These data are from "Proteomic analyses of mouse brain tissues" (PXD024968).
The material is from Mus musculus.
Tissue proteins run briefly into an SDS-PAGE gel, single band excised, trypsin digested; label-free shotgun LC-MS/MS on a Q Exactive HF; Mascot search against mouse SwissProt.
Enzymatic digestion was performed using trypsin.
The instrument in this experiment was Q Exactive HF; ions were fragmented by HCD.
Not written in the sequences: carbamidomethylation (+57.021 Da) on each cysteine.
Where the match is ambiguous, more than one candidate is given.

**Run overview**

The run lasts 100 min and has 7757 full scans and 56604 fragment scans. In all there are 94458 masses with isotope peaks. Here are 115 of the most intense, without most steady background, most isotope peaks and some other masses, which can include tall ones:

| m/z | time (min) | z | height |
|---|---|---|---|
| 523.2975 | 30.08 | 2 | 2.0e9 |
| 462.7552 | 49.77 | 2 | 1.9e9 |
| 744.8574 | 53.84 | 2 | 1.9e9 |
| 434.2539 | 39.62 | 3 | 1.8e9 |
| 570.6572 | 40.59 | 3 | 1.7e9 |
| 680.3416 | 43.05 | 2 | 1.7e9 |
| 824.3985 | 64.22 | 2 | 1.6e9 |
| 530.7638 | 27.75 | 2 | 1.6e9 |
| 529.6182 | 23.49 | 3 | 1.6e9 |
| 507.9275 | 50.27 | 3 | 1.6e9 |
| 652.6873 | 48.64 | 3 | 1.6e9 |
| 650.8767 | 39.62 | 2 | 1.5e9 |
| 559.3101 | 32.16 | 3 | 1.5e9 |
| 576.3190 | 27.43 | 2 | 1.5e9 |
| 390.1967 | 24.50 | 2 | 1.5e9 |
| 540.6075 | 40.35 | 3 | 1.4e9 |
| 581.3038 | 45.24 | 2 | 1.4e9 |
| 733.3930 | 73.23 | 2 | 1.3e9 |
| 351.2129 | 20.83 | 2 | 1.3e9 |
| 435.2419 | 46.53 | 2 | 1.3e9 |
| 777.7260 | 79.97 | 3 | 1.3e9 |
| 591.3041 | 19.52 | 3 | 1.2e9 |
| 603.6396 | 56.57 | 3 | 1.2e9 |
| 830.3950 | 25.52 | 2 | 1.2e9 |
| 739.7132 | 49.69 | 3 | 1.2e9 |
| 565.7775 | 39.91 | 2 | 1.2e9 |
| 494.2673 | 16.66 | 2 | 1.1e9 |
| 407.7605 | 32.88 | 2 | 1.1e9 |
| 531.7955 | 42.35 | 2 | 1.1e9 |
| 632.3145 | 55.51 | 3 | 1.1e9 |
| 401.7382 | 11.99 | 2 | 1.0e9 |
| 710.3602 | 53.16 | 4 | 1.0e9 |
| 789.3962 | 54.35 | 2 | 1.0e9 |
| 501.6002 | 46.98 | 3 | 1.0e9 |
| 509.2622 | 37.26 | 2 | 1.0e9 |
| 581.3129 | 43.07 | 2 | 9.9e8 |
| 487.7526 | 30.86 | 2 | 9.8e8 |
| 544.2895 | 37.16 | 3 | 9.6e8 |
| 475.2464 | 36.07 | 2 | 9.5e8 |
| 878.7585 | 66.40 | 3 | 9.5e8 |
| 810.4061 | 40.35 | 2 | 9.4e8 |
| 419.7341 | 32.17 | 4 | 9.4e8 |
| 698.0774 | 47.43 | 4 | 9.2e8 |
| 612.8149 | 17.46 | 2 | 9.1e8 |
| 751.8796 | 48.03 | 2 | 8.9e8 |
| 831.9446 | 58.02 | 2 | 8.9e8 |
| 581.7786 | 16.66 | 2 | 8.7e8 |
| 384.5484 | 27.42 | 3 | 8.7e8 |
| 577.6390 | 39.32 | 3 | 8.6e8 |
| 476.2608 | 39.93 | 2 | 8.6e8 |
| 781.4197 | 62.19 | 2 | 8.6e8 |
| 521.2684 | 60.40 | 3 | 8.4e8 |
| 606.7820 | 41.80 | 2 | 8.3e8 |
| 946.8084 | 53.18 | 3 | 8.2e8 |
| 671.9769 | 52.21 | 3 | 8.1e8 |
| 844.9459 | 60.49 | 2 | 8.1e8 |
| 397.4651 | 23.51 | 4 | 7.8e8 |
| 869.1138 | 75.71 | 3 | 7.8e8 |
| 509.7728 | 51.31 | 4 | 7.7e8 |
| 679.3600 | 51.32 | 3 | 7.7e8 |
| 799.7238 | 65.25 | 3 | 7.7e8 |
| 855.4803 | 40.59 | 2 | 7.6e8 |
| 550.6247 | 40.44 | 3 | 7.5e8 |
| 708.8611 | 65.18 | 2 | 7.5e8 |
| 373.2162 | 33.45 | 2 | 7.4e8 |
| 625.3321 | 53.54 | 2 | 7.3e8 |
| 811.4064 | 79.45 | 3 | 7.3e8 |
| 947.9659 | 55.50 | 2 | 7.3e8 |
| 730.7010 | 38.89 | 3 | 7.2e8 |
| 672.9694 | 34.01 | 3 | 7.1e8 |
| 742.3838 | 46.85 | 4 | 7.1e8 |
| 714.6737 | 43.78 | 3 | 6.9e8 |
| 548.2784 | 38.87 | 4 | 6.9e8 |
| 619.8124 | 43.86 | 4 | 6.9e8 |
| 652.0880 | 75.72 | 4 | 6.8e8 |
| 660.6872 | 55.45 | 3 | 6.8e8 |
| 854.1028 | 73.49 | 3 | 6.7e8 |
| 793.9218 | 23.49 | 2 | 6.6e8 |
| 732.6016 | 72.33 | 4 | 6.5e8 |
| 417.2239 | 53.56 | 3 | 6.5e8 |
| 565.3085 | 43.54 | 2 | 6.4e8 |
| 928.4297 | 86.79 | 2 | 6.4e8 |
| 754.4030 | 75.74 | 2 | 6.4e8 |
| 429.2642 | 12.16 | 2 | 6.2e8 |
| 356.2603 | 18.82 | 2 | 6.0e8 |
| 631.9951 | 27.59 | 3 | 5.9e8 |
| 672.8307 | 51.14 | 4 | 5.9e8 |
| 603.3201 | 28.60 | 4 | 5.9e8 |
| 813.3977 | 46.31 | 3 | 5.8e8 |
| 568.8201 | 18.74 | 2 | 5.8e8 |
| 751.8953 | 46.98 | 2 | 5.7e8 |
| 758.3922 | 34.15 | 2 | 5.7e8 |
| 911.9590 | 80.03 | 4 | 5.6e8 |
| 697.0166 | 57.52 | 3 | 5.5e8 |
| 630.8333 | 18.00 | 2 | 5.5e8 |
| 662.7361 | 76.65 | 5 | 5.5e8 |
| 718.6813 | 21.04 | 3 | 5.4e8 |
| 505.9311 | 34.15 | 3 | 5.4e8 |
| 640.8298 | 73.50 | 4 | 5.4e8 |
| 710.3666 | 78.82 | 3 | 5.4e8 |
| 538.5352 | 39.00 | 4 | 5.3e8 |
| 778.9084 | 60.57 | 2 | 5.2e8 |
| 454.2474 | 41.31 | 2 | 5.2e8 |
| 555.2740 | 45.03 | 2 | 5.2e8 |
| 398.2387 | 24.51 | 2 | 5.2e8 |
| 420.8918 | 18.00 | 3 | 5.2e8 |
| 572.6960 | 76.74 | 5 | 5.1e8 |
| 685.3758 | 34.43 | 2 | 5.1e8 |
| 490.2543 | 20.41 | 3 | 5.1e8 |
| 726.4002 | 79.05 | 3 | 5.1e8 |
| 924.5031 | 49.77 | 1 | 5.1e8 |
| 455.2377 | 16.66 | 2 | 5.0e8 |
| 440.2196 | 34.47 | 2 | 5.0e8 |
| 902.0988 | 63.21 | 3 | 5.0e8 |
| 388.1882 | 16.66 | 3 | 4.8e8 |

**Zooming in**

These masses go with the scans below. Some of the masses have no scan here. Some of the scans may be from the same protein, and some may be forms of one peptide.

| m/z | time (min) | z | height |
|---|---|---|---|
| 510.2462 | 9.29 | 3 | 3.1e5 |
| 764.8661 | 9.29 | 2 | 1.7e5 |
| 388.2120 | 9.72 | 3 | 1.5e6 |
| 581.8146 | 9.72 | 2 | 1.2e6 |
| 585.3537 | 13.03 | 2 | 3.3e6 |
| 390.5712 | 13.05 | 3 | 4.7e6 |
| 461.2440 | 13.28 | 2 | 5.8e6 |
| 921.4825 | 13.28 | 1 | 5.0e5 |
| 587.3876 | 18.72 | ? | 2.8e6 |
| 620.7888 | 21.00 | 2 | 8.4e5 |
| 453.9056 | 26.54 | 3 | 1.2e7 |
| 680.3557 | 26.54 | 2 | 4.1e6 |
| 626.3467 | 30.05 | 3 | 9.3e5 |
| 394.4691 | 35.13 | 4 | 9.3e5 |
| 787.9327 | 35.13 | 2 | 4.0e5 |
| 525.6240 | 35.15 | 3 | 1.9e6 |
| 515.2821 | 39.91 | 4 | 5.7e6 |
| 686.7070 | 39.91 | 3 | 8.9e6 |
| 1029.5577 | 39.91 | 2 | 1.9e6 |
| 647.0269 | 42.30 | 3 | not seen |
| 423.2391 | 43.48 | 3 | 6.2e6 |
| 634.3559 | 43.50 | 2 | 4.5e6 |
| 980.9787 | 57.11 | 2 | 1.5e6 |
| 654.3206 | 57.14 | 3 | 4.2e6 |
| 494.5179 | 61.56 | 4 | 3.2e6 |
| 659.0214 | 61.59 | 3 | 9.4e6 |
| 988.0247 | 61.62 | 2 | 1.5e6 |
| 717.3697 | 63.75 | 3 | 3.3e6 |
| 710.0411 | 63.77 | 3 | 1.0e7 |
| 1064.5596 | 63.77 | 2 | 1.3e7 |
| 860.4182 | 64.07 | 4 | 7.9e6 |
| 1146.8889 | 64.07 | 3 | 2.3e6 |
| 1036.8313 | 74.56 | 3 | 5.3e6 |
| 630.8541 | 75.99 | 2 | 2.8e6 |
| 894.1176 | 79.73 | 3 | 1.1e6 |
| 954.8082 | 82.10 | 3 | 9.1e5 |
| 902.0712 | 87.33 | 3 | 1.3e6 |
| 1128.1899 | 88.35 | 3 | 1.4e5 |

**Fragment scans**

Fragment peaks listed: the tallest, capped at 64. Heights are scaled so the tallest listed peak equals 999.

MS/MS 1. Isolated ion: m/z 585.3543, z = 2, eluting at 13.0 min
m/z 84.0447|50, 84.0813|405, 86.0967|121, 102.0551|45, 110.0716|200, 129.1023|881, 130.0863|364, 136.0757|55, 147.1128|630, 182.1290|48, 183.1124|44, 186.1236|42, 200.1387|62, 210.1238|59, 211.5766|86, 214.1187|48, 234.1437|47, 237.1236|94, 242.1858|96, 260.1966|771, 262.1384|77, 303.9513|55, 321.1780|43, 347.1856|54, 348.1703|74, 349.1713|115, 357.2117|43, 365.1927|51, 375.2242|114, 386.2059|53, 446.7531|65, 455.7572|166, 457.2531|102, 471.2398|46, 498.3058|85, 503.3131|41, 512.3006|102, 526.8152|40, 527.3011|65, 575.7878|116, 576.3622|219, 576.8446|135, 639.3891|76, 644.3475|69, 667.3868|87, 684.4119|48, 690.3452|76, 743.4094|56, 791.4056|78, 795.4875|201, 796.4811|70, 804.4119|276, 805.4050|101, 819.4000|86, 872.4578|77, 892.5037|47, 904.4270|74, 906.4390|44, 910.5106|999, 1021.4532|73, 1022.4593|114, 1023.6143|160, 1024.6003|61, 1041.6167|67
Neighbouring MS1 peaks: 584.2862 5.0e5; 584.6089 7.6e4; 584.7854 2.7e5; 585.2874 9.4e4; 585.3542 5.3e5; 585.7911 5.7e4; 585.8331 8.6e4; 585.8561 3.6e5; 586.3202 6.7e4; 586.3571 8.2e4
Peptide: VNSRPIKDLK 99%
Protein: Titin (Ttn, A2ASS6)
Labelled peaks: 147.11 [y1] | 260.20 [y2] | 375.22 [y3] | 503.31 [y4] | 214.12 [b2] | 457.25 [b4] | 667.39 [b6] | 795.49 [b7] | 910.51 [b8] | 455.76 [b8^2] | 512.30 [b9^2] | 129.10 [y1-H2O] | 130.09 [y1-NH3] | 242.19 [y2-H2O] | 357.21 [y3-H2O] | 526.82 [y9-H2O^2] | 527.30 [y9-NH3^2] | 892.50 [b8-H2O] | 446.75 [b8-H2O^2] | 186.12 [a2] | 639.39 [a6] | 576.84 [p-NH3^2] | 84.08 [immonium K-NH3] | 86.10 [immonium L/I]

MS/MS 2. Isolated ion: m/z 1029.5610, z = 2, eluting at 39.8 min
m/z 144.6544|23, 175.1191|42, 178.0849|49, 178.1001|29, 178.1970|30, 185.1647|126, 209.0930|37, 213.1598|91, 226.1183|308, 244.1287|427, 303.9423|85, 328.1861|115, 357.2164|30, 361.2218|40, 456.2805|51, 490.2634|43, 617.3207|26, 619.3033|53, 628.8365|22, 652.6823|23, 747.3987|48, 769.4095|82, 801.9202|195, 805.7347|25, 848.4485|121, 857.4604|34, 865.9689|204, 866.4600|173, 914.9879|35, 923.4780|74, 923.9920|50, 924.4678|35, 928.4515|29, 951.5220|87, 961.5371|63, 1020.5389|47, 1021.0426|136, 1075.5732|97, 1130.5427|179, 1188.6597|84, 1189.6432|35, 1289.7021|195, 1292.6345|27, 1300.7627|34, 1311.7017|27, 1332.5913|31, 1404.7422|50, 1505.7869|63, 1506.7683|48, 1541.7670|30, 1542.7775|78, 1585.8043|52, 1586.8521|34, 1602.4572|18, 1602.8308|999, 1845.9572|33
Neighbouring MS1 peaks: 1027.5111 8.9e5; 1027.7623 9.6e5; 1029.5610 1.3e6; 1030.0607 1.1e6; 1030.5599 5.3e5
Peptide: VIDKPTDTLNITKEEVSR 99%
Protein: Titin (Ttn, A2ASS6)
Labelled peaks: 175.12 [y1] | 361.22 [y3] | 490.26 [y4] | 619.30 [y5] | 747.40 [y6] | 848.45 [y7] | 961.54 [y8] | 1075.57 [y9] | 1188.66 [y10] | 1289.70 [y11] | 1404.74 [y12] | 1505.79 [y13] | 1602.83 [y14] | 801.92 [y14^2] | 865.97 [y15^2] | 1845.96 [y16] | 923.48 [y16^2] | 213.16 [b2] | 328.19 [b3] | 456.28 [b4] | 769.41 [b7] | 1311.70 [b12] | 1585.80 [y14-NH3] | 857.46 [y15-NH3^2] | 185.16 [a2] | 1020.54 [p-H2O^2] | 1021.04 [p-NH3^2] | 244.13 [DK internal] | 357.22 [IDK internal]

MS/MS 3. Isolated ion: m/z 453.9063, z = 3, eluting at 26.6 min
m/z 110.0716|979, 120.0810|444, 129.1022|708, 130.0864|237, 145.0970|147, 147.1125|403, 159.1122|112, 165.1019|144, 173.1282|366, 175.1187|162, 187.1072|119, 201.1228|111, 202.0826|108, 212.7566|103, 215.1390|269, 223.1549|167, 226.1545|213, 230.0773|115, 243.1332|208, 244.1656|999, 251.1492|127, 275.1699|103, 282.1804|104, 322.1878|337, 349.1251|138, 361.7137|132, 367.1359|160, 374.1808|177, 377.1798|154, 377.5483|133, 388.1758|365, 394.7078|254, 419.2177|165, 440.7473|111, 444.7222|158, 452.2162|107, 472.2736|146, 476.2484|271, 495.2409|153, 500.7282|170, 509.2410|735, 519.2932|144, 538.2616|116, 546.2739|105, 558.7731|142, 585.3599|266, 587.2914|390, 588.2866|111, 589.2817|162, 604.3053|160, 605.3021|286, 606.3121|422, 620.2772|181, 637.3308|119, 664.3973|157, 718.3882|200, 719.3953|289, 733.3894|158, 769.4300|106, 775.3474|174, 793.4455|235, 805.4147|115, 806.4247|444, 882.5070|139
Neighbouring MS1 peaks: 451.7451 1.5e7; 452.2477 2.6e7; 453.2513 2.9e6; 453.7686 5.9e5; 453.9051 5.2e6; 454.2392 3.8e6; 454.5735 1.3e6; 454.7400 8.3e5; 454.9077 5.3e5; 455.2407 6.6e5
Peptide: NDHISAHLEVPK 99%
Protein: Titin (Ttn, A2ASS6)
Labelled peaks: 147.11 [y1] | 244.17 [y2] | 472.27 [y4] | 585.36 [y5] | 361.71 [y6^2] | 440.75 [y8^2] | 377.55 [y10^3] | 230.08 [b2] | 367.14 [b3] | 775.35 [b7] | 388.18 [b7^2] | 444.72 [b8^2] | 509.24 [b9^2] | 558.77 [b10^2] | 129.10 [y1-H2O] | 130.09 [y1-NH3] | 226.15 [y2-H2O] | 349.13 [b3-H2O] | 620.28 [b6-H2O] | 500.73 [b9-NH3^2] | 202.08 [a2] | 322.19 [AHL internal] | 110.07 [immonium H]

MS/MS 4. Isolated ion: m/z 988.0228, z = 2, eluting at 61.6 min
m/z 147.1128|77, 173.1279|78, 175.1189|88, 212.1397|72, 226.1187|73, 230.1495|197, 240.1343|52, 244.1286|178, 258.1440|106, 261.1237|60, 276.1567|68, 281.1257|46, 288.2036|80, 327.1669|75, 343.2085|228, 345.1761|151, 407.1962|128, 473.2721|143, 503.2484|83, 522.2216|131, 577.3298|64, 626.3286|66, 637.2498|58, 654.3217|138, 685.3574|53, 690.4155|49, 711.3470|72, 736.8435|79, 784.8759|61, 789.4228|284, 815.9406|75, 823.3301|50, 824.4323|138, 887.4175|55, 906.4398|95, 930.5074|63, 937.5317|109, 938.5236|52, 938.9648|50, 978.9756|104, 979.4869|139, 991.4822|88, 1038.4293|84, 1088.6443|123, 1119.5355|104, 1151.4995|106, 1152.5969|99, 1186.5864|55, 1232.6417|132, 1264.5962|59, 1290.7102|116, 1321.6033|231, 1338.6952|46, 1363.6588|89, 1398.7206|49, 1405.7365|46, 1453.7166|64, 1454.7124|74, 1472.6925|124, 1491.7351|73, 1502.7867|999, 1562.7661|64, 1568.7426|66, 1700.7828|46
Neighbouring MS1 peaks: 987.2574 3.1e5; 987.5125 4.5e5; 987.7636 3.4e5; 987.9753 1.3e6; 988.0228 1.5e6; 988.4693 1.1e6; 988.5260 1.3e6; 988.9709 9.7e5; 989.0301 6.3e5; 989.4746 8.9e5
Peptide: DKTKPDSDWIVITSTLR 90%
Protein: Titin (Ttn, A2ASS6)
Labelled peaks: 175.12 [y1] | 288.20 [y2] | 577.33 [y5] | 690.42 [y6] | 1088.64 [y9] | 1290.71 [y11] | 1405.74 [y12] | 1502.79 [y13] | 815.94 [y14^2] | 930.51 [y16^2] | 244.13 [b2] | 345.18 [b3] | 473.27 [b4] | 685.36 [b6] | 887.42 [b8] | 1186.59 [b10] | 1398.72 [b12] | 226.12 [b2-H2O] | 327.17 [b3-H2O]

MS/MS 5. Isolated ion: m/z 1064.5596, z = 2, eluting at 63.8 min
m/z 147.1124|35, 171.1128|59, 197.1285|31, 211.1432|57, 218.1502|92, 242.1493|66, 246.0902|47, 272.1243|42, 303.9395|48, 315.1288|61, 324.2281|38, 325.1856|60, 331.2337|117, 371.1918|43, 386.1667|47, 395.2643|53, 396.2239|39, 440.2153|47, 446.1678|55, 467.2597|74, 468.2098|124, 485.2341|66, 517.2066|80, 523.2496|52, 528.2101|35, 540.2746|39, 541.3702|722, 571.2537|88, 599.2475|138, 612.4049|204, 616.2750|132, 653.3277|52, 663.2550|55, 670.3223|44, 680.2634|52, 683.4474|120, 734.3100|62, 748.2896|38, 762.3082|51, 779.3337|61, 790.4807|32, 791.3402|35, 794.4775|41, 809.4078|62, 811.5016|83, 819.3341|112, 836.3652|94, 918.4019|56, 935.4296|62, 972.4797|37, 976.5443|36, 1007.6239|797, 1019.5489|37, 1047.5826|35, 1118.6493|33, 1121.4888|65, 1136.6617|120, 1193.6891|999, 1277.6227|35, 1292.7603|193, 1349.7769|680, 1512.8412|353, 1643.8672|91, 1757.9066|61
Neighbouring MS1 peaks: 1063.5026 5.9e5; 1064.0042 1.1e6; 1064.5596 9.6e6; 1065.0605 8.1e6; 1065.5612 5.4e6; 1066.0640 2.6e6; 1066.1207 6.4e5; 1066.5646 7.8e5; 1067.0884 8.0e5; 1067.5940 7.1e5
Peptide: VAAENMYGVGEPVQAAPIIAK 99%
Protein: Titin (Ttn, A2ASS6)
Labelled peaks: 147.11 [y1] | 218.15 [y2] | 331.23 [y3] | 541.37 [y5] | 612.40 [y6] | 683.45 [y7] | 811.50 [y8] | 1007.62 [y10] | 1136.66 [y11] | 1193.69 [y12] | 1292.76 [y13] | 1349.78 [y14] | 1512.84 [y15] | 1643.87 [y16] | 1757.91 [y17] | 171.11 [b2] | 242.15 [b3] | 371.19 [b4] | 485.23 [b5] | 616.28 [b6] | 779.33 [b7] | 836.37 [b8] | 935.43 [b9] | 1121.49 [b11] | 794.48 [y8-NH3] | 1118.65 [y11-H2O] | 468.21 [b5-NH3] | 599.25 [b6-NH3] | 762.31 [b7-NH3] | 819.33 [b8-NH3] | 918.40 [b9-NH3] | 197.13 [PV internal] | 211.14 [PI internal] | 246.09 [NM internal] | 272.12 [AAE internal] | 315.13 [AEN internal] | 324.23 [PII internal] | 325.19 [PVQ internal] | 386.17 [AAEN internal] | 395.26 [APII internal] | 396.22 [PVQA internal] | 446.17 [AENM internal] | 467.26 [PVQAA internal]

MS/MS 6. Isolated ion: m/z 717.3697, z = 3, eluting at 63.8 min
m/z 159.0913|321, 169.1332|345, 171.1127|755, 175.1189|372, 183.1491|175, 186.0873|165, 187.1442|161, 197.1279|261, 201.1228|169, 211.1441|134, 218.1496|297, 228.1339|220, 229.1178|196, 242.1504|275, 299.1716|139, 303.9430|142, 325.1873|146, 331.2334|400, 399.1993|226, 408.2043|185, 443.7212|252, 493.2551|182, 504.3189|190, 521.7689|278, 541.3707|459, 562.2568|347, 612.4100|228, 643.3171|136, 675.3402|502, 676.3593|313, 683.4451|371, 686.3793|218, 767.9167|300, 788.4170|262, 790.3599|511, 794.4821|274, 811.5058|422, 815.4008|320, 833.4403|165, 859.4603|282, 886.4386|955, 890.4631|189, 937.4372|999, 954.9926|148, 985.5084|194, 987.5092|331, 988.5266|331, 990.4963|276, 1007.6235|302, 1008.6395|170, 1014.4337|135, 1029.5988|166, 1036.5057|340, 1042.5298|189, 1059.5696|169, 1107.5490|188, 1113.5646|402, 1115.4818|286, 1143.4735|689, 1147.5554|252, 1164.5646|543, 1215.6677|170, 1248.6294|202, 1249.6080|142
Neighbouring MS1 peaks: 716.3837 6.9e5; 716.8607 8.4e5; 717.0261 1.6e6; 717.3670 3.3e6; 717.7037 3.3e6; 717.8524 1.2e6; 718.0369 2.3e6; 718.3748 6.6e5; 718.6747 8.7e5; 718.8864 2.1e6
Relative to scan 5, the neutral mass is about 21.98 Da heavier. Recurring here: that scan's b3, y2, y3, y5, y6, y7, y8 and y10. Moved by the same mass: scan 5's b11 to 1143.47, y12 to 1215.67.
Peptide: VAAENMYGVGEPVQAAPIIAK with a sodium ion in place of a proton (+21.982 Da); the site is not settled 90%
Protein: Titin (Ttn, A2ASS6)
Labelled peaks: 218.15 [y2] | 331.23 [y3] | 541.37 [y5] | 612.41 [y6] | 683.45 [y7] | 811.51 [y8] | 1007.62 [y10] | 504.32 [y10^2] | 1215.67 [y12] | 686.38 [y14^2] | 767.92 [y15^2] | 833.44 [y16^2] | 890.46 [y17^2] | 990.50 [y19^2] | 171.11 [b2] | 242.15 [b3] | 1143.47 [b11] | 201.12 [y2-NH3] | 794.48 [y8-NH3] | 1115.48 [a11] | 299.17 [VQA internal] | 325.19 [PVQ internal]

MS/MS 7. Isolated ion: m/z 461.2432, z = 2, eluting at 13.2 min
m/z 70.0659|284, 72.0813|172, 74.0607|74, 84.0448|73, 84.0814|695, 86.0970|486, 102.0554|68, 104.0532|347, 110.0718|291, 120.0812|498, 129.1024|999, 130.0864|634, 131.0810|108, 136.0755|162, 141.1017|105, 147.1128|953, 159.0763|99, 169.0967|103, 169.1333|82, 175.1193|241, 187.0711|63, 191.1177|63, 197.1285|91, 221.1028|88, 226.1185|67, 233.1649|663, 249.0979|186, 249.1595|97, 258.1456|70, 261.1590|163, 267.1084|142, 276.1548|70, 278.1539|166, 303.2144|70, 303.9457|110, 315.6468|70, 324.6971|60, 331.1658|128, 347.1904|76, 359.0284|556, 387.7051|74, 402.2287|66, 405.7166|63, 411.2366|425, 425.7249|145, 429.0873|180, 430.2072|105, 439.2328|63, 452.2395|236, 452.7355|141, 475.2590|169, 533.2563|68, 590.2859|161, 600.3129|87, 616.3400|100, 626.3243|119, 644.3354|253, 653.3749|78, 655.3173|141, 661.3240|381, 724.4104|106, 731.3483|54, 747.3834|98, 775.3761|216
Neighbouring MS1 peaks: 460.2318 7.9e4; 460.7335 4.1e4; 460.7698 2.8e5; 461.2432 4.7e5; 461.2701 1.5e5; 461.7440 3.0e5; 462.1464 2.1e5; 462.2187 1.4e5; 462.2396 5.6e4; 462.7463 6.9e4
Peptide: ASDRLTMK 99%
Protein: Titin (Ttn, A2ASS6)
Labelled peaks: 147.11 [y1] | 278.15 [y2] | 324.70 [y5^2] | 425.72 [y7^2] | 159.08 [b2] | 430.21 [b4] | 644.34 [b6] | 775.38 [b7] | 129.10 [y1-H2O] | 130.09 [y1-NH3] | 475.26 [y4-NH3] | 626.32 [b6-H2O] | 131.08 [a2] | 616.34 [a6] | 747.38 [a7] | 452.24 [p-H2O^2] | 452.74 [p-NH3^2] | 74.06 [immonium T] | 84.08 [immonium K-NH3] | 86.10 [immonium L/I] | 104.05 [immonium M]

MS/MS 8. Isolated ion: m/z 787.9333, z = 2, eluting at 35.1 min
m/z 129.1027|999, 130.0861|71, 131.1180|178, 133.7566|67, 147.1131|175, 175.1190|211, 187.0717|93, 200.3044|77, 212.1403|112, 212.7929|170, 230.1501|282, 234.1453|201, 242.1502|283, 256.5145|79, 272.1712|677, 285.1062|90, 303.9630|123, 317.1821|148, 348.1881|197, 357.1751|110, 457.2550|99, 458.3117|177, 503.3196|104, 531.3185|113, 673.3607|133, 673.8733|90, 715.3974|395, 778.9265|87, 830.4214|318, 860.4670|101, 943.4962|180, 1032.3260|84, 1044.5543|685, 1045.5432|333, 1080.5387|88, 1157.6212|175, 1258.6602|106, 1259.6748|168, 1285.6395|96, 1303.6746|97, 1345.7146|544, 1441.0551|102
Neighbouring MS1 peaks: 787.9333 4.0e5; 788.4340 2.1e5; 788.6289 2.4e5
Peptide: TKSTITLDWKEPR 99%
Protein: Titin (Ttn, A2ASS6)
Labelled peaks: 175.12 [y1] | 272.17 [y2] | 715.40 [y5] | 830.42 [y6] | 943.50 [y7] | 1044.55 [y8] | 1157.62 [y9] | 1258.66 [y10] | 1345.71 [y11] | 673.36 [y11^2] | 230.15 [b2] | 317.18 [b3] | 531.32 [b5] | 860.47 [b8] | 1303.67 [b11] | 212.14 [b2-H2O] | 503.32 [a5] | 778.93 [p-H2O^2]

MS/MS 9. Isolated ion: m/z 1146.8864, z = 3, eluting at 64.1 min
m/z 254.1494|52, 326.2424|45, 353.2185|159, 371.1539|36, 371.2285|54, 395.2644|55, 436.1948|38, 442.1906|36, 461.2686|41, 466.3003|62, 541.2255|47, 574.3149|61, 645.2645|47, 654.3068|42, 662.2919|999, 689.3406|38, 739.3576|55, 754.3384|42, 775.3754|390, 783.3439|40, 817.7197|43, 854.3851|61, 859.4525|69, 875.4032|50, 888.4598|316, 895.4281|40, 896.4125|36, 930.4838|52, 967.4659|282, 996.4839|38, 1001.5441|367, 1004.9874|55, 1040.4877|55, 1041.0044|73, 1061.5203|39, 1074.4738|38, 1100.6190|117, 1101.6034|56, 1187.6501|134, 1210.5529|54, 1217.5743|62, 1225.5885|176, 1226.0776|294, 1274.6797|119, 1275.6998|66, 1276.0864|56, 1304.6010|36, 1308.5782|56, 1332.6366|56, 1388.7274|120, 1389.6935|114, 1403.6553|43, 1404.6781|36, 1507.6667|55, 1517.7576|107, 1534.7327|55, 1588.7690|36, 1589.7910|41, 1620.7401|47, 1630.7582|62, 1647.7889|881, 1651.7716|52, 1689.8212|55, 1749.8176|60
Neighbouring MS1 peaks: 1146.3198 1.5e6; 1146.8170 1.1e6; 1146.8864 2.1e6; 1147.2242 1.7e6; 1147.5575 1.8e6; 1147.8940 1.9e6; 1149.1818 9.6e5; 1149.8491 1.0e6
Peptide: AMKDGVHDIPEDAQLETAENSSVIIIPECTR 99%
Protein: Titin (Ttn, A2ASS6)
Labelled peaks: 436.19 [y3] | 662.29 [y5] | 775.38 [y6] | 888.46 [y7] | 1001.54 [y8] | 1100.62 [y9] | 1187.65 [y10] | 1274.68 [y11] | 1388.73 [y12] | 1517.76 [y13] | 1588.77 [y14] | 1689.82 [y15] | 739.36 [b7] | 854.39 [b8] | 967.47 [b9] | 1308.58 [b12] | 1507.67 [b14] | 754.34 [b14^2] | 1620.74 [b15] | 1749.82 [b16] | 875.40 [b16^2] | 1276.09 [b24^2] | 1332.64 [b25^2] | 645.26 [y5-NH3] | 1074.47 [b20-NH3^2] | 1210.55 [b23-H2O^2] | 326.24 [VII internal] | 541.23 [PEDAQ internal] | 654.31 [PEDAQL internal]

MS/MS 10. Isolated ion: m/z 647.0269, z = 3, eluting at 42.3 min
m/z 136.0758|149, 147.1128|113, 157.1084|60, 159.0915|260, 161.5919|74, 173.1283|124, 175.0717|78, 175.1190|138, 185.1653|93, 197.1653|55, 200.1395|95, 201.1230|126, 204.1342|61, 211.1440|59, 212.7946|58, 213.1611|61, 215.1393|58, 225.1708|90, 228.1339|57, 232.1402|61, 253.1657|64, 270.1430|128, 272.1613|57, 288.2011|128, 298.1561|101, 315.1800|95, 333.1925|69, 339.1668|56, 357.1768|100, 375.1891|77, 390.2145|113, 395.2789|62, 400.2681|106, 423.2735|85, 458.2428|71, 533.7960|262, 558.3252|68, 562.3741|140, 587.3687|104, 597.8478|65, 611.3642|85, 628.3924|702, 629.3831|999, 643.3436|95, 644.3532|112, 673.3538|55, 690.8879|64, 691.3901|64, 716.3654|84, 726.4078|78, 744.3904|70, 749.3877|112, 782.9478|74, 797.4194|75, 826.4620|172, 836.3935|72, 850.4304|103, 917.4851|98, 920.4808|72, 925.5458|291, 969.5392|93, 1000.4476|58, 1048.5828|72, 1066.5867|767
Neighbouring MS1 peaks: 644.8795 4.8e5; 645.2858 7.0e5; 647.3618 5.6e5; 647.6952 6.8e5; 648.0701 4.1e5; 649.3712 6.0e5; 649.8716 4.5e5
Peptide: SSISLAWKPPAKDGGSPIK 99%
Protein: Titin (Ttn, A2ASS6)
Labelled peaks: 147.11 [y1] | 558.33 [y6] | 673.35 [y7] | 969.54 [y10] | 1066.59 [y11] | 533.80 [y11^2] | 597.85 [y12^2] | 690.89 [y13^2] | 726.41 [y14^2] | 782.95 [y15^2] | 826.46 [y16^2] | 175.07 [b2] | 375.19 [b4] | 1048.58 [y11-H2O] | 270.14 [b3-H2O] | 357.18 [b4-H2O] | 272.16 [SLA internal] | 458.24 [SLAW internal] | 159.09 [immonium W] | 691.39 [y13^2 isotope]

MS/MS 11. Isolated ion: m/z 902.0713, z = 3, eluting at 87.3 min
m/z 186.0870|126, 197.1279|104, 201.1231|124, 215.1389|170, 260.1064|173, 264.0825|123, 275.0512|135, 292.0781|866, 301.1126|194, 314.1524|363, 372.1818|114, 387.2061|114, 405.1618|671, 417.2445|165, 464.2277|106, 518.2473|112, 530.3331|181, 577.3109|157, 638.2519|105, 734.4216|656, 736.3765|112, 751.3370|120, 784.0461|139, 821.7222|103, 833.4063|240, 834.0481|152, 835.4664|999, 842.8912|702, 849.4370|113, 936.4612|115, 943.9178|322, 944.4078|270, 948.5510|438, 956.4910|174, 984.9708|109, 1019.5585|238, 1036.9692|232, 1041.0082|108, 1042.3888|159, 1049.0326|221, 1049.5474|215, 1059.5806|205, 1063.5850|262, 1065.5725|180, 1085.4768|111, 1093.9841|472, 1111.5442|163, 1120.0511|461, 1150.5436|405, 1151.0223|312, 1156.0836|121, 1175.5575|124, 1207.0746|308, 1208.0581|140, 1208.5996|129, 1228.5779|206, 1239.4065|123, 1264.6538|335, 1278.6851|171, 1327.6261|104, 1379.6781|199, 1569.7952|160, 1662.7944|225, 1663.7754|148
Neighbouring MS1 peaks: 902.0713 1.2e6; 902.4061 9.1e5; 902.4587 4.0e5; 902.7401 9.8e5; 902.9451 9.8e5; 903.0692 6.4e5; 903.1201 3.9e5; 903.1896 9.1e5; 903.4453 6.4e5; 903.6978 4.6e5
Peptide: MCLLNWSDPADDGGSDITGFIIER, carrying a sodium ion in place of a proton (+21.982 Da) at an undetermined site 90%
Protein: Titin (Ttn, A2ASS6)
Labelled peaks: 417.24 [y3] | 530.33 [y4] | 734.42 [y6] | 835.47 [y7] | 948.55 [y8] | 1063.59 [y9] | 1264.65 [y12] | 1379.68 [y13] | 1662.79 [y16] | 943.92 [y18^2] | 1036.97 [y19^2] | 1093.98 [y20^2] | 1207.07 [y22^2] | 292.08 [b2] | 405.16 [b3] | 518.25 [b4] | 1085.48 [y20-NH3^2] | 264.08 [a2] | 197.13 [IT-H2O internal] | 215.14 [IT internal] | 387.21 [CLL internal]

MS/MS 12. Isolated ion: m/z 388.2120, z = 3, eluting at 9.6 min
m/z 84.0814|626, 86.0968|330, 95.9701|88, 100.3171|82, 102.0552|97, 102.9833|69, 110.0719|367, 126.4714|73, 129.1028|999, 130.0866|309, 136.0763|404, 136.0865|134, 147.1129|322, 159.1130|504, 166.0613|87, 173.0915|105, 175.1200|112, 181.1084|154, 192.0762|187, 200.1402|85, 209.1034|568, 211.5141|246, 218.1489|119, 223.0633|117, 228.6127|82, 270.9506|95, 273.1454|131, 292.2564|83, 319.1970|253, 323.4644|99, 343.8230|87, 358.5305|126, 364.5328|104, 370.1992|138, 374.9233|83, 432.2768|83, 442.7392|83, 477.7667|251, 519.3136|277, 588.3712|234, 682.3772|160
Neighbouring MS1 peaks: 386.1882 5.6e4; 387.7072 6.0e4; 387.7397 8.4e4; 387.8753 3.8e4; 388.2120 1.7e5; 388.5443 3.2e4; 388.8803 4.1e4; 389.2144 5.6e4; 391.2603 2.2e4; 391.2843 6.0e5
Peptide: AHSGKYSITAK 99%
Protein: Titin (Ttn, A2ASS6)
Labelled peaks: 147.11 [y1] | 218.15 [y2] | 319.20 [y3] | 432.28 [y4] | 519.31 [y5] | 682.38 [y6] | 477.77 [y9^2] | 364.53 [y10^3] | 209.10 [b2] | 129.10 [y1-H2O] | 130.09 [y1-NH3] | 200.14 [y2-H2O] | 181.11 [a2] | 173.09 [TA internal] | 84.08 [immonium K-NH3] | 86.10 [immonium L/I] | 110.07 [immonium H] | 136.08 [immonium Y]

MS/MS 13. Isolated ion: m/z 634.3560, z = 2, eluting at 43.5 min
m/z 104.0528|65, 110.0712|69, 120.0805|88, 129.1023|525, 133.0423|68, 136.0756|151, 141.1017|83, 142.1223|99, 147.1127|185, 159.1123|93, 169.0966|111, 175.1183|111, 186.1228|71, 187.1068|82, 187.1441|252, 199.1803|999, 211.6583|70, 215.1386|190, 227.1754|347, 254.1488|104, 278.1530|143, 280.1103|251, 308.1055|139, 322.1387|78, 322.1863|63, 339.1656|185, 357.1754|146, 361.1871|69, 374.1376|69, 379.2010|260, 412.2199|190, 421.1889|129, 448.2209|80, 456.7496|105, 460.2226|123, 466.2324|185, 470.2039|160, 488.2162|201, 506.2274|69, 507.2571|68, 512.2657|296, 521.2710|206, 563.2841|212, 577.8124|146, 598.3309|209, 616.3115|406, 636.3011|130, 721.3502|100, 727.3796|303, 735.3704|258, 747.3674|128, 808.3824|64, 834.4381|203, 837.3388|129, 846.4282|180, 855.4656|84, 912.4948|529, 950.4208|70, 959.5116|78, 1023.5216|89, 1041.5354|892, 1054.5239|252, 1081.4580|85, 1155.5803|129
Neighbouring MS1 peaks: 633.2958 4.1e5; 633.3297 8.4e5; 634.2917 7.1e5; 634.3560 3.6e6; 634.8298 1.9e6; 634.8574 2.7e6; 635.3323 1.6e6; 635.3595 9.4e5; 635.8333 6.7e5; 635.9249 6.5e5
Peptide: LIEGKEYLFR 99%
Protein: Titin (Ttn, A2ASS6)
Labelled peaks: 175.12 [y1] | 322.19 [y2] | 598.33 [y4] | 727.38 [y5] | 855.47 [y6] | 912.49 [y7] | 456.75 [y7^2] | 1041.54 [y8] | 521.27 [y8^2] | 577.81 [y9^2] | 227.18 [b2] | 1023.52 [y8-H2O] | 512.27 [y8-H2O^2] | 199.18 [a2] | 120.08 [immonium F] | 136.08 [immonium Y]
Probable co-eluting peptide: ITGYVVEMQTK (2+), giving 147.11 [y1] | 215.14 [b2] | 507.26 [y4] | 636.30 [y5] | 735.37 [y6] | 834.44 [y7] | 1054.52 [y9]

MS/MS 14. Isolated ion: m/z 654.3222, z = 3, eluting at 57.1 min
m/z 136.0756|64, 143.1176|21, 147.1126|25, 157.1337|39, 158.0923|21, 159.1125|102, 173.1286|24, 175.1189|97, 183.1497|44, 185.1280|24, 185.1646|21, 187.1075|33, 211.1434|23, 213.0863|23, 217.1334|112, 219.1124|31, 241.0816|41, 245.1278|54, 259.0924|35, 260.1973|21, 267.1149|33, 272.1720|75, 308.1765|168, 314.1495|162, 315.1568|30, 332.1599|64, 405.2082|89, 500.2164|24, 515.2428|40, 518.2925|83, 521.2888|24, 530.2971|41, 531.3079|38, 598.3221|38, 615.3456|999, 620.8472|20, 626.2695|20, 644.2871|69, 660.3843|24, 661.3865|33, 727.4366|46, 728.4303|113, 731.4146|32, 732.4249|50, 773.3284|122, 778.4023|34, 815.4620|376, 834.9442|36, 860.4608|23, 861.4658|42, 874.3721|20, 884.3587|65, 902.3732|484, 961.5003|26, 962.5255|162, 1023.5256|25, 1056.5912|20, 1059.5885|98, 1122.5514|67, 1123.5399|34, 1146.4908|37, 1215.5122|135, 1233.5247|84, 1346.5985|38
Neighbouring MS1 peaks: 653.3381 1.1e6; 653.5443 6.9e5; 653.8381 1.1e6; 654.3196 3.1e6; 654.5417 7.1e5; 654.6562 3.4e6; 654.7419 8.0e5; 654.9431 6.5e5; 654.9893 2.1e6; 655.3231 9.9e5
Peptide: KGEAEEEEPFSLPLTER 99%
Protein: Titin (Ttn, A2ASS6)
Labelled peaks: 175.12 [y1] | 405.21 [y3] | 518.29 [y4] | 615.35 [y5] | 308.18 [y5^2] | 728.43 [y6] | 815.46 [y7] | 962.53 [y8] | 1059.59 [y9] | 530.30 [y9^2] | 515.24 [b5] | 644.29 [b6] | 773.33 [b7] | 902.37 [b8] | 500.22 [b9^2] | 1146.49 [b10] | 1233.52 [b11] | 1346.60 [b12] | 158.09 [y1-NH3] | 598.32 [y5-NH3] | 521.29 [y9-H2O^2] | 884.36 [b8-H2O] | 1215.51 [b11-H2O] | 874.37 [a8] | 183.15 [LP-CO internal] | 211.14 [LP internal] | 217.13 [PF-CO internal] | 241.08 [EE-H2O internal] | 245.13 [PF internal] | 259.09 [EE internal] | 314.15 [PFS-H2O internal] | 332.16 [PFS internal]

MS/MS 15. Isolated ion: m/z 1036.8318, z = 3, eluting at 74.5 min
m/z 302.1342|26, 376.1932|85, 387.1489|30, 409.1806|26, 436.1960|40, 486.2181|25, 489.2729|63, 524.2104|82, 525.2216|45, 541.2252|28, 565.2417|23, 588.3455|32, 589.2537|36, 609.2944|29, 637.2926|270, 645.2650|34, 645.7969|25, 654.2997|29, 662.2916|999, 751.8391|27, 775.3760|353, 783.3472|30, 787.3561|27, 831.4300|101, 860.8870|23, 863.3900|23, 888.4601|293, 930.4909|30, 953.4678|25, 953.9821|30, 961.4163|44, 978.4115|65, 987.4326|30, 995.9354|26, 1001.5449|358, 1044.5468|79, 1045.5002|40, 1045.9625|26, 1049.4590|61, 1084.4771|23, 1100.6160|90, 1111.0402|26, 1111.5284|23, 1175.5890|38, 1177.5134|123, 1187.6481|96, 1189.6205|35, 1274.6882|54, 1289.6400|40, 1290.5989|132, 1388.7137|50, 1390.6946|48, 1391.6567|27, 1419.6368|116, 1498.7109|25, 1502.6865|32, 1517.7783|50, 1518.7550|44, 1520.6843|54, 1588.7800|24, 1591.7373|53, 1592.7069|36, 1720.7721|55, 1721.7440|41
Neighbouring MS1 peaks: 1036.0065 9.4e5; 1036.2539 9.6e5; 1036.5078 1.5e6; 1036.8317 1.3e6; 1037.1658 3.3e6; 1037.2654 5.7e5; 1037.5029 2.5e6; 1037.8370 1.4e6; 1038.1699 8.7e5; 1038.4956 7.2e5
Compared with scan 9, the neutral mass is about 330.16 Da lighter. Shared peaks include that scan's y7, y8, y9, y10, y11, y12, y13 and y14. Shifted by that mass, divided by the ion's charge: that scan's b8 to 524.21 (b5 here), b9 to 637.29 (b6 here), b12 to 978.41 (b9 here), b14 to 1177.51 (b11 here), b14^2 to 589.25 (b11^2 here).
Peptide: DGVHDIPEDAQLETAENSSVIIIPECTR 99%
Protein: Titin (Ttn, A2ASS6)
Labelled peaks: 436.20 [y3] | 565.24 [y4] | 662.29 [y5] | 775.38 [y6] | 888.46 [y7] | 1001.54 [y8] | 1100.62 [y9] | 1187.65 [y10] | 1274.69 [y11] | 1388.71 [y12] | 1517.78 [y13] | 1588.78 [y14] | 409.18 [b4] | 524.21 [b5] | 637.29 [b6] | 863.39 [b8] | 978.41 [b9] | 1049.46 [b10] | 525.22 [b10^2] | 1177.51 [b11] | 589.25 [b11^2] | 1290.60 [b12] | 645.80 [b12^2] | 1419.64 [b13] | 1520.68 [b14] | 1591.74 [b15] | 1720.77 [b16] | 860.89 [b16^2] | 961.42 [b18^2] | 645.27 [y5-NH3] | 1502.69 [b14-H2O] | 751.84 [b14-H2O^2] | 787.36 [b15-H2O^2] | 995.94 [b19-H2O^2] | 1045.96 [b20-NH3^2] | 609.29 [a6] | 302.13 [ETA internal] | 541.23 [PEDAQ internal]

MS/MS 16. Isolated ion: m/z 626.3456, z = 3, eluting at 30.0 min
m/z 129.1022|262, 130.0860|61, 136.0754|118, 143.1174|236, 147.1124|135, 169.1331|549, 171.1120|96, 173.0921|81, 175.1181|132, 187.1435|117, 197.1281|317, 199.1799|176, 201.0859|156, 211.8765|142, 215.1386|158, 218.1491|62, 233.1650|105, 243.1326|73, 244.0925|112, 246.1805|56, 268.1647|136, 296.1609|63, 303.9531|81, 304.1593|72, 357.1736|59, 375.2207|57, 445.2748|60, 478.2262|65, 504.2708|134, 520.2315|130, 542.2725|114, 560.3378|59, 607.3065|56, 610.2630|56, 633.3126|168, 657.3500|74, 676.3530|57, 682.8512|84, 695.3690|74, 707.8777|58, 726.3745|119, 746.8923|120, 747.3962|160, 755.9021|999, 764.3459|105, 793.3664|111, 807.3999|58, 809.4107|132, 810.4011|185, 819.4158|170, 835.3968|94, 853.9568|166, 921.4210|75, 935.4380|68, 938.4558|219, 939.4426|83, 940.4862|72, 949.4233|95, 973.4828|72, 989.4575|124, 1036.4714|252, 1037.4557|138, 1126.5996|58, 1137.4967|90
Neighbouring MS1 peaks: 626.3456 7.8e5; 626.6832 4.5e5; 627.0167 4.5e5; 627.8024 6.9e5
Peptide: AVPVPTVSWHKDGKEVK 99%
Protein: Titin (Ttn, A2ASS6)
Labelled peaks: 147.11 [y1] | 246.18 [y2] | 375.22 [y3] | 560.34 [y5] | 1126.60 [y9] | 755.90 [y13^2] | 853.96 [y15^2] | 171.11 [b2] | 268.16 [b3] | 129.10 [y1-H2O] | 130.09 [y1-NH3] | 657.35 [y6-H2O] | 746.89 [y13-H2O^2] | 143.12 [a2] | 747.40 [y13-H2O^2 isotope]
Probable co-eluting peptide: EAIENSYQVAK (2+), giving 201.09 [b2] | 218.15 [y2] | 445.27 [y4] | 695.37 [y6] | 809.41 [y7] | 938.46 [y8]

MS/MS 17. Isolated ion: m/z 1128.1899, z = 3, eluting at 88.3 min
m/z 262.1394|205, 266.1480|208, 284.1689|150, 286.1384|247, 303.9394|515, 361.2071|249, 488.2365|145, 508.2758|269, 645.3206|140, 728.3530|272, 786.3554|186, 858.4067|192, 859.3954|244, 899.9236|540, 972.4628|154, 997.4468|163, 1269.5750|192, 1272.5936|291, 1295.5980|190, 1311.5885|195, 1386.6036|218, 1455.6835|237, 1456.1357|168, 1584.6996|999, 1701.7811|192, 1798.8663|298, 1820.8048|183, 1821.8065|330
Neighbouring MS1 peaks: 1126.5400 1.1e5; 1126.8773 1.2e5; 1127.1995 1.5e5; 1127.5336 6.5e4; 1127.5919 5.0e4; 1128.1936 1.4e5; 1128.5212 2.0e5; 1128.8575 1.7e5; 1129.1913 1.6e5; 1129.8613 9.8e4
Peptide: VADTSSTTIELEWEPPAFNGGGEIMGYFVDK with a sodium ion in place of a proton (+21.982 Da); the site is not settled 40% / something unlisted 60%
Protein: Titin (Ttn, A2ASS6), if the peptide is right
Labelled peaks: 262.14 [y2] | 361.21 [y3] | 508.28 [y4] | 728.35 [y6] | 859.40 [y7] | 1272.59 [y12] | 1701.78 [y16] | 1798.87 [y17] | 899.92 [y17^2] | 286.14 [b3] | 1269.58 [b12] | 1584.70 [b14] | 858.41 [b9-H2O] | 266.15 [PPA internal]

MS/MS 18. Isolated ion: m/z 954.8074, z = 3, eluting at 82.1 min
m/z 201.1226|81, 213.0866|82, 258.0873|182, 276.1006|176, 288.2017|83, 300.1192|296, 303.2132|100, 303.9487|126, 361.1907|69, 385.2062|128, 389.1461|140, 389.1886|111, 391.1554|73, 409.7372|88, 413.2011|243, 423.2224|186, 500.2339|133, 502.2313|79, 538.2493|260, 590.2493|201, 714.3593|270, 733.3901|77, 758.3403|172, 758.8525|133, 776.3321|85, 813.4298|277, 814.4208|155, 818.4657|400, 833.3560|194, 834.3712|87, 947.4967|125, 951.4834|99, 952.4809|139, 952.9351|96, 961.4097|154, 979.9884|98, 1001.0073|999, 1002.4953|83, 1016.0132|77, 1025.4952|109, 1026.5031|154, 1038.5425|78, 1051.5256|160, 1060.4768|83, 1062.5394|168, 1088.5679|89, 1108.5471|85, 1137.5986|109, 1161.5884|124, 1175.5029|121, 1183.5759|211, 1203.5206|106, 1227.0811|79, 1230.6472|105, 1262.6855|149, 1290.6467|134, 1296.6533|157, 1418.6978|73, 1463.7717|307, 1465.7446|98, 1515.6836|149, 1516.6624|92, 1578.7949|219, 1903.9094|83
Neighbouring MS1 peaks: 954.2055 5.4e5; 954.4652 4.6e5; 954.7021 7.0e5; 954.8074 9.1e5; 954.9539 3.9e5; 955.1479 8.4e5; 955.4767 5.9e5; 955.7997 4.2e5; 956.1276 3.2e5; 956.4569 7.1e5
Peptide: GSMLVSWTPPLDN[+0.9840]GGSPITGYWLEKR 90%
Protein: Titin (Ttn, A2ASS6)
Labelled peaks: 303.21 [y2] | 1262.69 [y10] | 1463.77 [y13] | 1578.79 [y14] | 952.48 [y17^2] | 1001.01 [y18^2] | 1051.53 [y19^2] | 276.10 [b3] | 389.19 [b4] | 258.09 [b3-H2O] | 361.19 [a4] | 423.22 [PPLD internal] | 538.25 [PPLDN[+0.9840] internal]

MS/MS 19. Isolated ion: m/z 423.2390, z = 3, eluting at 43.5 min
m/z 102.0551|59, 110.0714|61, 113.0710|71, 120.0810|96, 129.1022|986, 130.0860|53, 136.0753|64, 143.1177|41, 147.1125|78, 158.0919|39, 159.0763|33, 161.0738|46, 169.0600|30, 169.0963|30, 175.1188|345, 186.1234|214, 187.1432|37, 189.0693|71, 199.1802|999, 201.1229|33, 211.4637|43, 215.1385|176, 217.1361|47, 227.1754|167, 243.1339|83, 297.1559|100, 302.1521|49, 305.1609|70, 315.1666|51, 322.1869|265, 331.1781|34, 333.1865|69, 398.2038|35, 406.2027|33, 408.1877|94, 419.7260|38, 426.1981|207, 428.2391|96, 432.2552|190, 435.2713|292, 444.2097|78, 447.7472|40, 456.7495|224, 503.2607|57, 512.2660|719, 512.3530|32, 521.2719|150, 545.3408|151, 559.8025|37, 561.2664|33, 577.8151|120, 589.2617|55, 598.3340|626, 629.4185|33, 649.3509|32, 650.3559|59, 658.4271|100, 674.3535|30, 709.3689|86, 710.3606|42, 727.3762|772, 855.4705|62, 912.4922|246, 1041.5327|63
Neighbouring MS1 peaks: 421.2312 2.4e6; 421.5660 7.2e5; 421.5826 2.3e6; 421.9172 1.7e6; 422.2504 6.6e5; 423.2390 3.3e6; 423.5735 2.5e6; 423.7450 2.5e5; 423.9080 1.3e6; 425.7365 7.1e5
The same neutral mass as scan 13, at another charge and at about the same time. Shared peaks include that scan's y4, y5, y6, y7, y7^2, y8, y8^2 and y9^2.
Peptide: LIEGKEYLFR 99%
Protein: Titin (Ttn, A2ASS6)
Labelled peaks: 175.12 [y1] | 322.19 [y2] | 435.27 [y3] | 598.33 [y4] | 727.38 [y5] | 855.47 [y6] | 428.24 [y6^2] | 912.49 [y7] | 456.75 [y7^2] | 1041.53 [y8] | 521.27 [y8^2] | 577.82 [y9^2] | 227.18 [b2] | 158.09 [y1-NH3] | 305.16 [y2-NH3] | 709.37 [y5-H2O] | 419.73 [y6-NH3^2] | 447.75 [y7-H2O^2] | 512.27 [y8-H2O^2] | 199.18 [a2] | 186.12 [GK internal] | 215.14 [IE-CO internal] | 243.13 [IE internal] | 297.16 [EGK-H2O internal] | 315.17 [EGK internal] | 444.21 [EGKE internal] | 102.06 [immonium E] | 120.08 [immonium F] | 136.08 [immonium Y]

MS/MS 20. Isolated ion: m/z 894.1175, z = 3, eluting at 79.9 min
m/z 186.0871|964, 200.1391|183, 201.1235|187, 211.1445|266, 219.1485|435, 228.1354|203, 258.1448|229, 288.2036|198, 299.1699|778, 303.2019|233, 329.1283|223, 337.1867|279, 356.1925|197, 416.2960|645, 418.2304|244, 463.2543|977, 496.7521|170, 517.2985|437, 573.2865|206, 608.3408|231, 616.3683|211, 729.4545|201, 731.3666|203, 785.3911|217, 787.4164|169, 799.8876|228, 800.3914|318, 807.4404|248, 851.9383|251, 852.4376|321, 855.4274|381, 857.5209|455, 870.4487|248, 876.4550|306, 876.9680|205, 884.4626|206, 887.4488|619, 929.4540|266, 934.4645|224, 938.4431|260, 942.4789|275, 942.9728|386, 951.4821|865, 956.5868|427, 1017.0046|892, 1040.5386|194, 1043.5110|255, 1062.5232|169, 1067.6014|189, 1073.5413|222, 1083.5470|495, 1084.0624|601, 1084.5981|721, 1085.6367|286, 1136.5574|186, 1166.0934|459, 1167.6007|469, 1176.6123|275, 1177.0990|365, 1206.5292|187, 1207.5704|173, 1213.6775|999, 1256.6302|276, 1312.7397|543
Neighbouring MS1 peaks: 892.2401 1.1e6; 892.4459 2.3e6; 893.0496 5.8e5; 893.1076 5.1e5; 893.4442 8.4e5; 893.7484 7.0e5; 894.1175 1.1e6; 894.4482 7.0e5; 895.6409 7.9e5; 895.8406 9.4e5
Peptide: unassigned

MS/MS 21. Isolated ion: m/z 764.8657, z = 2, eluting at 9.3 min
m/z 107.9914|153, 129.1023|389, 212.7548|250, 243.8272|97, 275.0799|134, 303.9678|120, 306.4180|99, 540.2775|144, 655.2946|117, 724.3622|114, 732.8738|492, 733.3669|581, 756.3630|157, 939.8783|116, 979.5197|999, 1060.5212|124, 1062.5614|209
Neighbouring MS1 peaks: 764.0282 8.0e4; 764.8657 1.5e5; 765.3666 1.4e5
Peptide: CNKM[+15.9949]PVKDTTYR 90%
Protein: Titin (Ttn, A2ASS6)
Labelled peaks: 540.28 [y4] | 655.29 [y5] | 979.52 [y8] | 275.08 [b2] | 1062.56 [y9-CH4SO] | 756.36 [p-NH3^2]

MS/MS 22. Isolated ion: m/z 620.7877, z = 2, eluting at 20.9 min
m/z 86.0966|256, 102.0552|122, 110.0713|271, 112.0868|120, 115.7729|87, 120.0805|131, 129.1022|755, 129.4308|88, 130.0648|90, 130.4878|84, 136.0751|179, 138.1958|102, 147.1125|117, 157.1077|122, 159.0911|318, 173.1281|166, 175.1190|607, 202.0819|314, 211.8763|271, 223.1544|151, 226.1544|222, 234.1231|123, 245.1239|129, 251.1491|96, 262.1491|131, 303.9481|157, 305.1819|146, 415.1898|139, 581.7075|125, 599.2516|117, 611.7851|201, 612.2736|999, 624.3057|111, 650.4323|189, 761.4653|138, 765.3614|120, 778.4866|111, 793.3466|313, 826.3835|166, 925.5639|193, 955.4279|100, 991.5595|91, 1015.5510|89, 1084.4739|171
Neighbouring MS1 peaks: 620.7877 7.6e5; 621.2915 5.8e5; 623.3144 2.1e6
Peptide: REEGGTYWSR 99%
Protein: Titin (Ttn, A2ASS6)
Labelled peaks: 175.12 [y1] | 262.15 [y2] | 826.38 [y7] | 955.43 [y8] | 1084.47 [y9] | 415.19 [b3] | 793.35 [b7] | 157.11 [y1-H2O] | 245.12 [y2-NH3] | 611.79 [p-H2O^2] | 612.27 [p-NH3^2] | 102.06 [immonium E] | 112.09 [immonium R-NH3] | 136.08 [immonium Y] | 159.09 [immonium W]

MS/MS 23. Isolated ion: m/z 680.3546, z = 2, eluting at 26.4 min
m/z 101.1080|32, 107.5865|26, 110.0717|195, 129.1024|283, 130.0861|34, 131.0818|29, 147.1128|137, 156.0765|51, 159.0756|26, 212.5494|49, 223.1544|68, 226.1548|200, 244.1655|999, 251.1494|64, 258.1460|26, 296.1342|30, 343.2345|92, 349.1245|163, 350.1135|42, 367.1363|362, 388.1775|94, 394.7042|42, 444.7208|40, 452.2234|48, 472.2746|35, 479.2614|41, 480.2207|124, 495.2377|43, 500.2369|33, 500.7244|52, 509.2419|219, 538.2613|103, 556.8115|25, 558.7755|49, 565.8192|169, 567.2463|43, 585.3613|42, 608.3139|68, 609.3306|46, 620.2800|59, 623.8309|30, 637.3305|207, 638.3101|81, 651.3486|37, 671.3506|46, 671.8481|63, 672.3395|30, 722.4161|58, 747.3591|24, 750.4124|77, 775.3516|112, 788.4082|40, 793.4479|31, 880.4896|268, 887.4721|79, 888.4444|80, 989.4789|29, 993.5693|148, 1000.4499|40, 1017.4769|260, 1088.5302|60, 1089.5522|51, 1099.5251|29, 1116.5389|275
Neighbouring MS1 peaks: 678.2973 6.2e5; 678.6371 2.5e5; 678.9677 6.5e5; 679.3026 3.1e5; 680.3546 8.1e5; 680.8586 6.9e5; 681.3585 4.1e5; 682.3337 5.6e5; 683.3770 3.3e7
The same neutral mass as scan 3, in a different charge state and at about the same time. Recurring here: that scan's b7^2, b8^2, b9^2, b10^2, y1, y2, y4 and y5.
Peptide: NDHISAHLEVPK 99%
Protein: Titin (Ttn, A2ASS6)
Labelled peaks: 147.11 [y1] | 244.17 [y2] | 343.23 [y3] | 472.27 [y4] | 585.36 [y5] | 722.42 [y6] | 880.49 [y8] | 993.57 [y9] | 565.82 [y10^2] | 367.14 [b3] | 480.22 [b4] | 567.25 [b5] | 775.35 [b7] | 388.18 [b7^2] | 444.72 [b8^2] | 1017.48 [b9] | 509.24 [b9^2] | 1116.54 [b10] | 558.78 [b10^2] | 129.10 [y1-H2O] | 130.09 [y1-NH3] | 226.15 [y2-H2O] | 556.81 [y10-H2O^2] | 349.12 [b3-H2O] | 350.11 [b3-NH3] | 620.28 [b6-H2O] | 1000.45 [b9-NH3] | 500.24 [b9-H2O^2] | 500.72 [b9-NH3^2] | 1099.53 [b10-NH3] | 452.22 [a4] | 989.48 [a9] | 671.35 [p-H2O^2] | 671.85 [p-NH3^2] | 131.08 [SA-CO internal] | 159.08 [SA internal] | 223.15 [HI-CO internal] | 251.15 [HI internal] | 296.13 [SAH internal] | 479.26 [HLEV internal] | 101.11 [immonium K] | 110.07 [immonium H]

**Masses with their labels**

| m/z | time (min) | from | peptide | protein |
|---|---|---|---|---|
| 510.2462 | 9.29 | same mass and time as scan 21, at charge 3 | CNKM[+15.9949]PVKDTTYR | Ttn |
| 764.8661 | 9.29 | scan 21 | CNKM[+15.9949]PVKDTTYR | Ttn |
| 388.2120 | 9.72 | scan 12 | AHSGKYSITAK | Ttn |
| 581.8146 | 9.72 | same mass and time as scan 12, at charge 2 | AHSGKYSITAK | Ttn |
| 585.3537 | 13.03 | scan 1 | VNSRPIKDLK | Ttn |
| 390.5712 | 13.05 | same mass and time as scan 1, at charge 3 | VNSRPIKDLK | Ttn |
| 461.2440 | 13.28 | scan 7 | ASDRLTMK | Ttn |
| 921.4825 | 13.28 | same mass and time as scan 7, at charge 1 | ASDRLTMK | Ttn |
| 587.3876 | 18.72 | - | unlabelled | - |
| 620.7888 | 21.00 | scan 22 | REEGGTYWSR | Ttn |
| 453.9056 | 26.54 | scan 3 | NDHISAHLEVPK | Ttn |
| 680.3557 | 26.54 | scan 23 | NDHISAHLEVPK | Ttn |
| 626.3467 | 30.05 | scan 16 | AVPVPTVSWHKDGKEVK | Ttn |
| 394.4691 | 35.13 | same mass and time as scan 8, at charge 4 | TKSTITLDWKEPR | Ttn |
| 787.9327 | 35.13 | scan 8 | TKSTITLDWKEPR | Ttn |
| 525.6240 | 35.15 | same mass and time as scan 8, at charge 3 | TKSTITLDWKEPR | Ttn |
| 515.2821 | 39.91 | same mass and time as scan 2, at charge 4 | VIDKPTDTLNITKEEVSR | Ttn |
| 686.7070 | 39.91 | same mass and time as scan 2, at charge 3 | VIDKPTDTLNITKEEVSR | Ttn |
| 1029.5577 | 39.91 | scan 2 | VIDKPTDTLNITKEEVSR | Ttn |
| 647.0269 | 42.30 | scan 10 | SSISLAWKPPAKDGGSPIK | Ttn |
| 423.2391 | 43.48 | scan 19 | LIEGKEYLFR | Ttn |
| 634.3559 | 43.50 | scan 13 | LIEGKEYLFR | Ttn |
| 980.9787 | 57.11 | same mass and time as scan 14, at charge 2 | KGEAEEEEPFSLPLTER | Ttn |
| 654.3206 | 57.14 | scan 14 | KGEAEEEEPFSLPLTER | Ttn |
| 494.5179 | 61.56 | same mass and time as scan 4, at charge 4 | DKTKPDSDWIVITSTLR | Ttn |
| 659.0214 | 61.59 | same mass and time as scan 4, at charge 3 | DKTKPDSDWIVITSTLR | Ttn |
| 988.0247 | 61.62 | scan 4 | DKTKPDSDWIVITSTLR | Ttn |
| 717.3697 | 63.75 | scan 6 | VAAENMYGVGEPVQAAPIIAK with a sodium ion in place of a proton (+21.982 Da); the site is not settled | Ttn |
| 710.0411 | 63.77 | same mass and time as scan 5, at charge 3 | VAAENMYGVGEPVQAAPIIAK | Ttn |
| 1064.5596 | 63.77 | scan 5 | VAAENMYGVGEPVQAAPIIAK | Ttn |
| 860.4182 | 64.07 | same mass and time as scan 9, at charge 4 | AMKDGVHDIPEDAQLETAENSSVIIIPECTR | Ttn |
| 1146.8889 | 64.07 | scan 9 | AMKDGVHDIPEDAQLETAENSSVIIIPECTR | Ttn |
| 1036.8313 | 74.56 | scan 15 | DGVHDIPEDAQLETAENSSVIIIPECTR | Ttn |
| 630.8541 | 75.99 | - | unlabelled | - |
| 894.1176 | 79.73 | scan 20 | unlabelled | - |
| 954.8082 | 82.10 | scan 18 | GSMLVSWTPPLDN[+0.9840]GGSPITGYWLEKR | Ttn |
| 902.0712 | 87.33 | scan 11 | MCLLNWSDPADDGGSDITGFIIER, carrying a sodium ion in place of a proton (+21.982 Da) at an undetermined site | Ttn |
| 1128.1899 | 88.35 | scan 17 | VADTSSTTIELEWEPPAFNGGGEIMGYFVDK and a sodium ion in place of a proton (+21.982 Da), position not fixed by the fragments (only a guess) | Ttn, if the peptide is right |

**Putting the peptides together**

- Scans 1, 2, 3, 4, 5, 6, 7, 8, 9, 10, 11, 12, 13, 14, 15, 16, 18, 19, 21, 22 and 23: 18 peptides of Titin (Ttn, A2ASS6). These scans cover residues 15646-15666, 15721-15732, 16123-16132, 16201-16237, 16526-16542, 16631-16647, 16656-16665, 17001-17024, 17096-17108, 17227-17244, 17402-17436, 17508-17526 and 17642-17683 of its 35213 residues. Scan 17 may belong here too.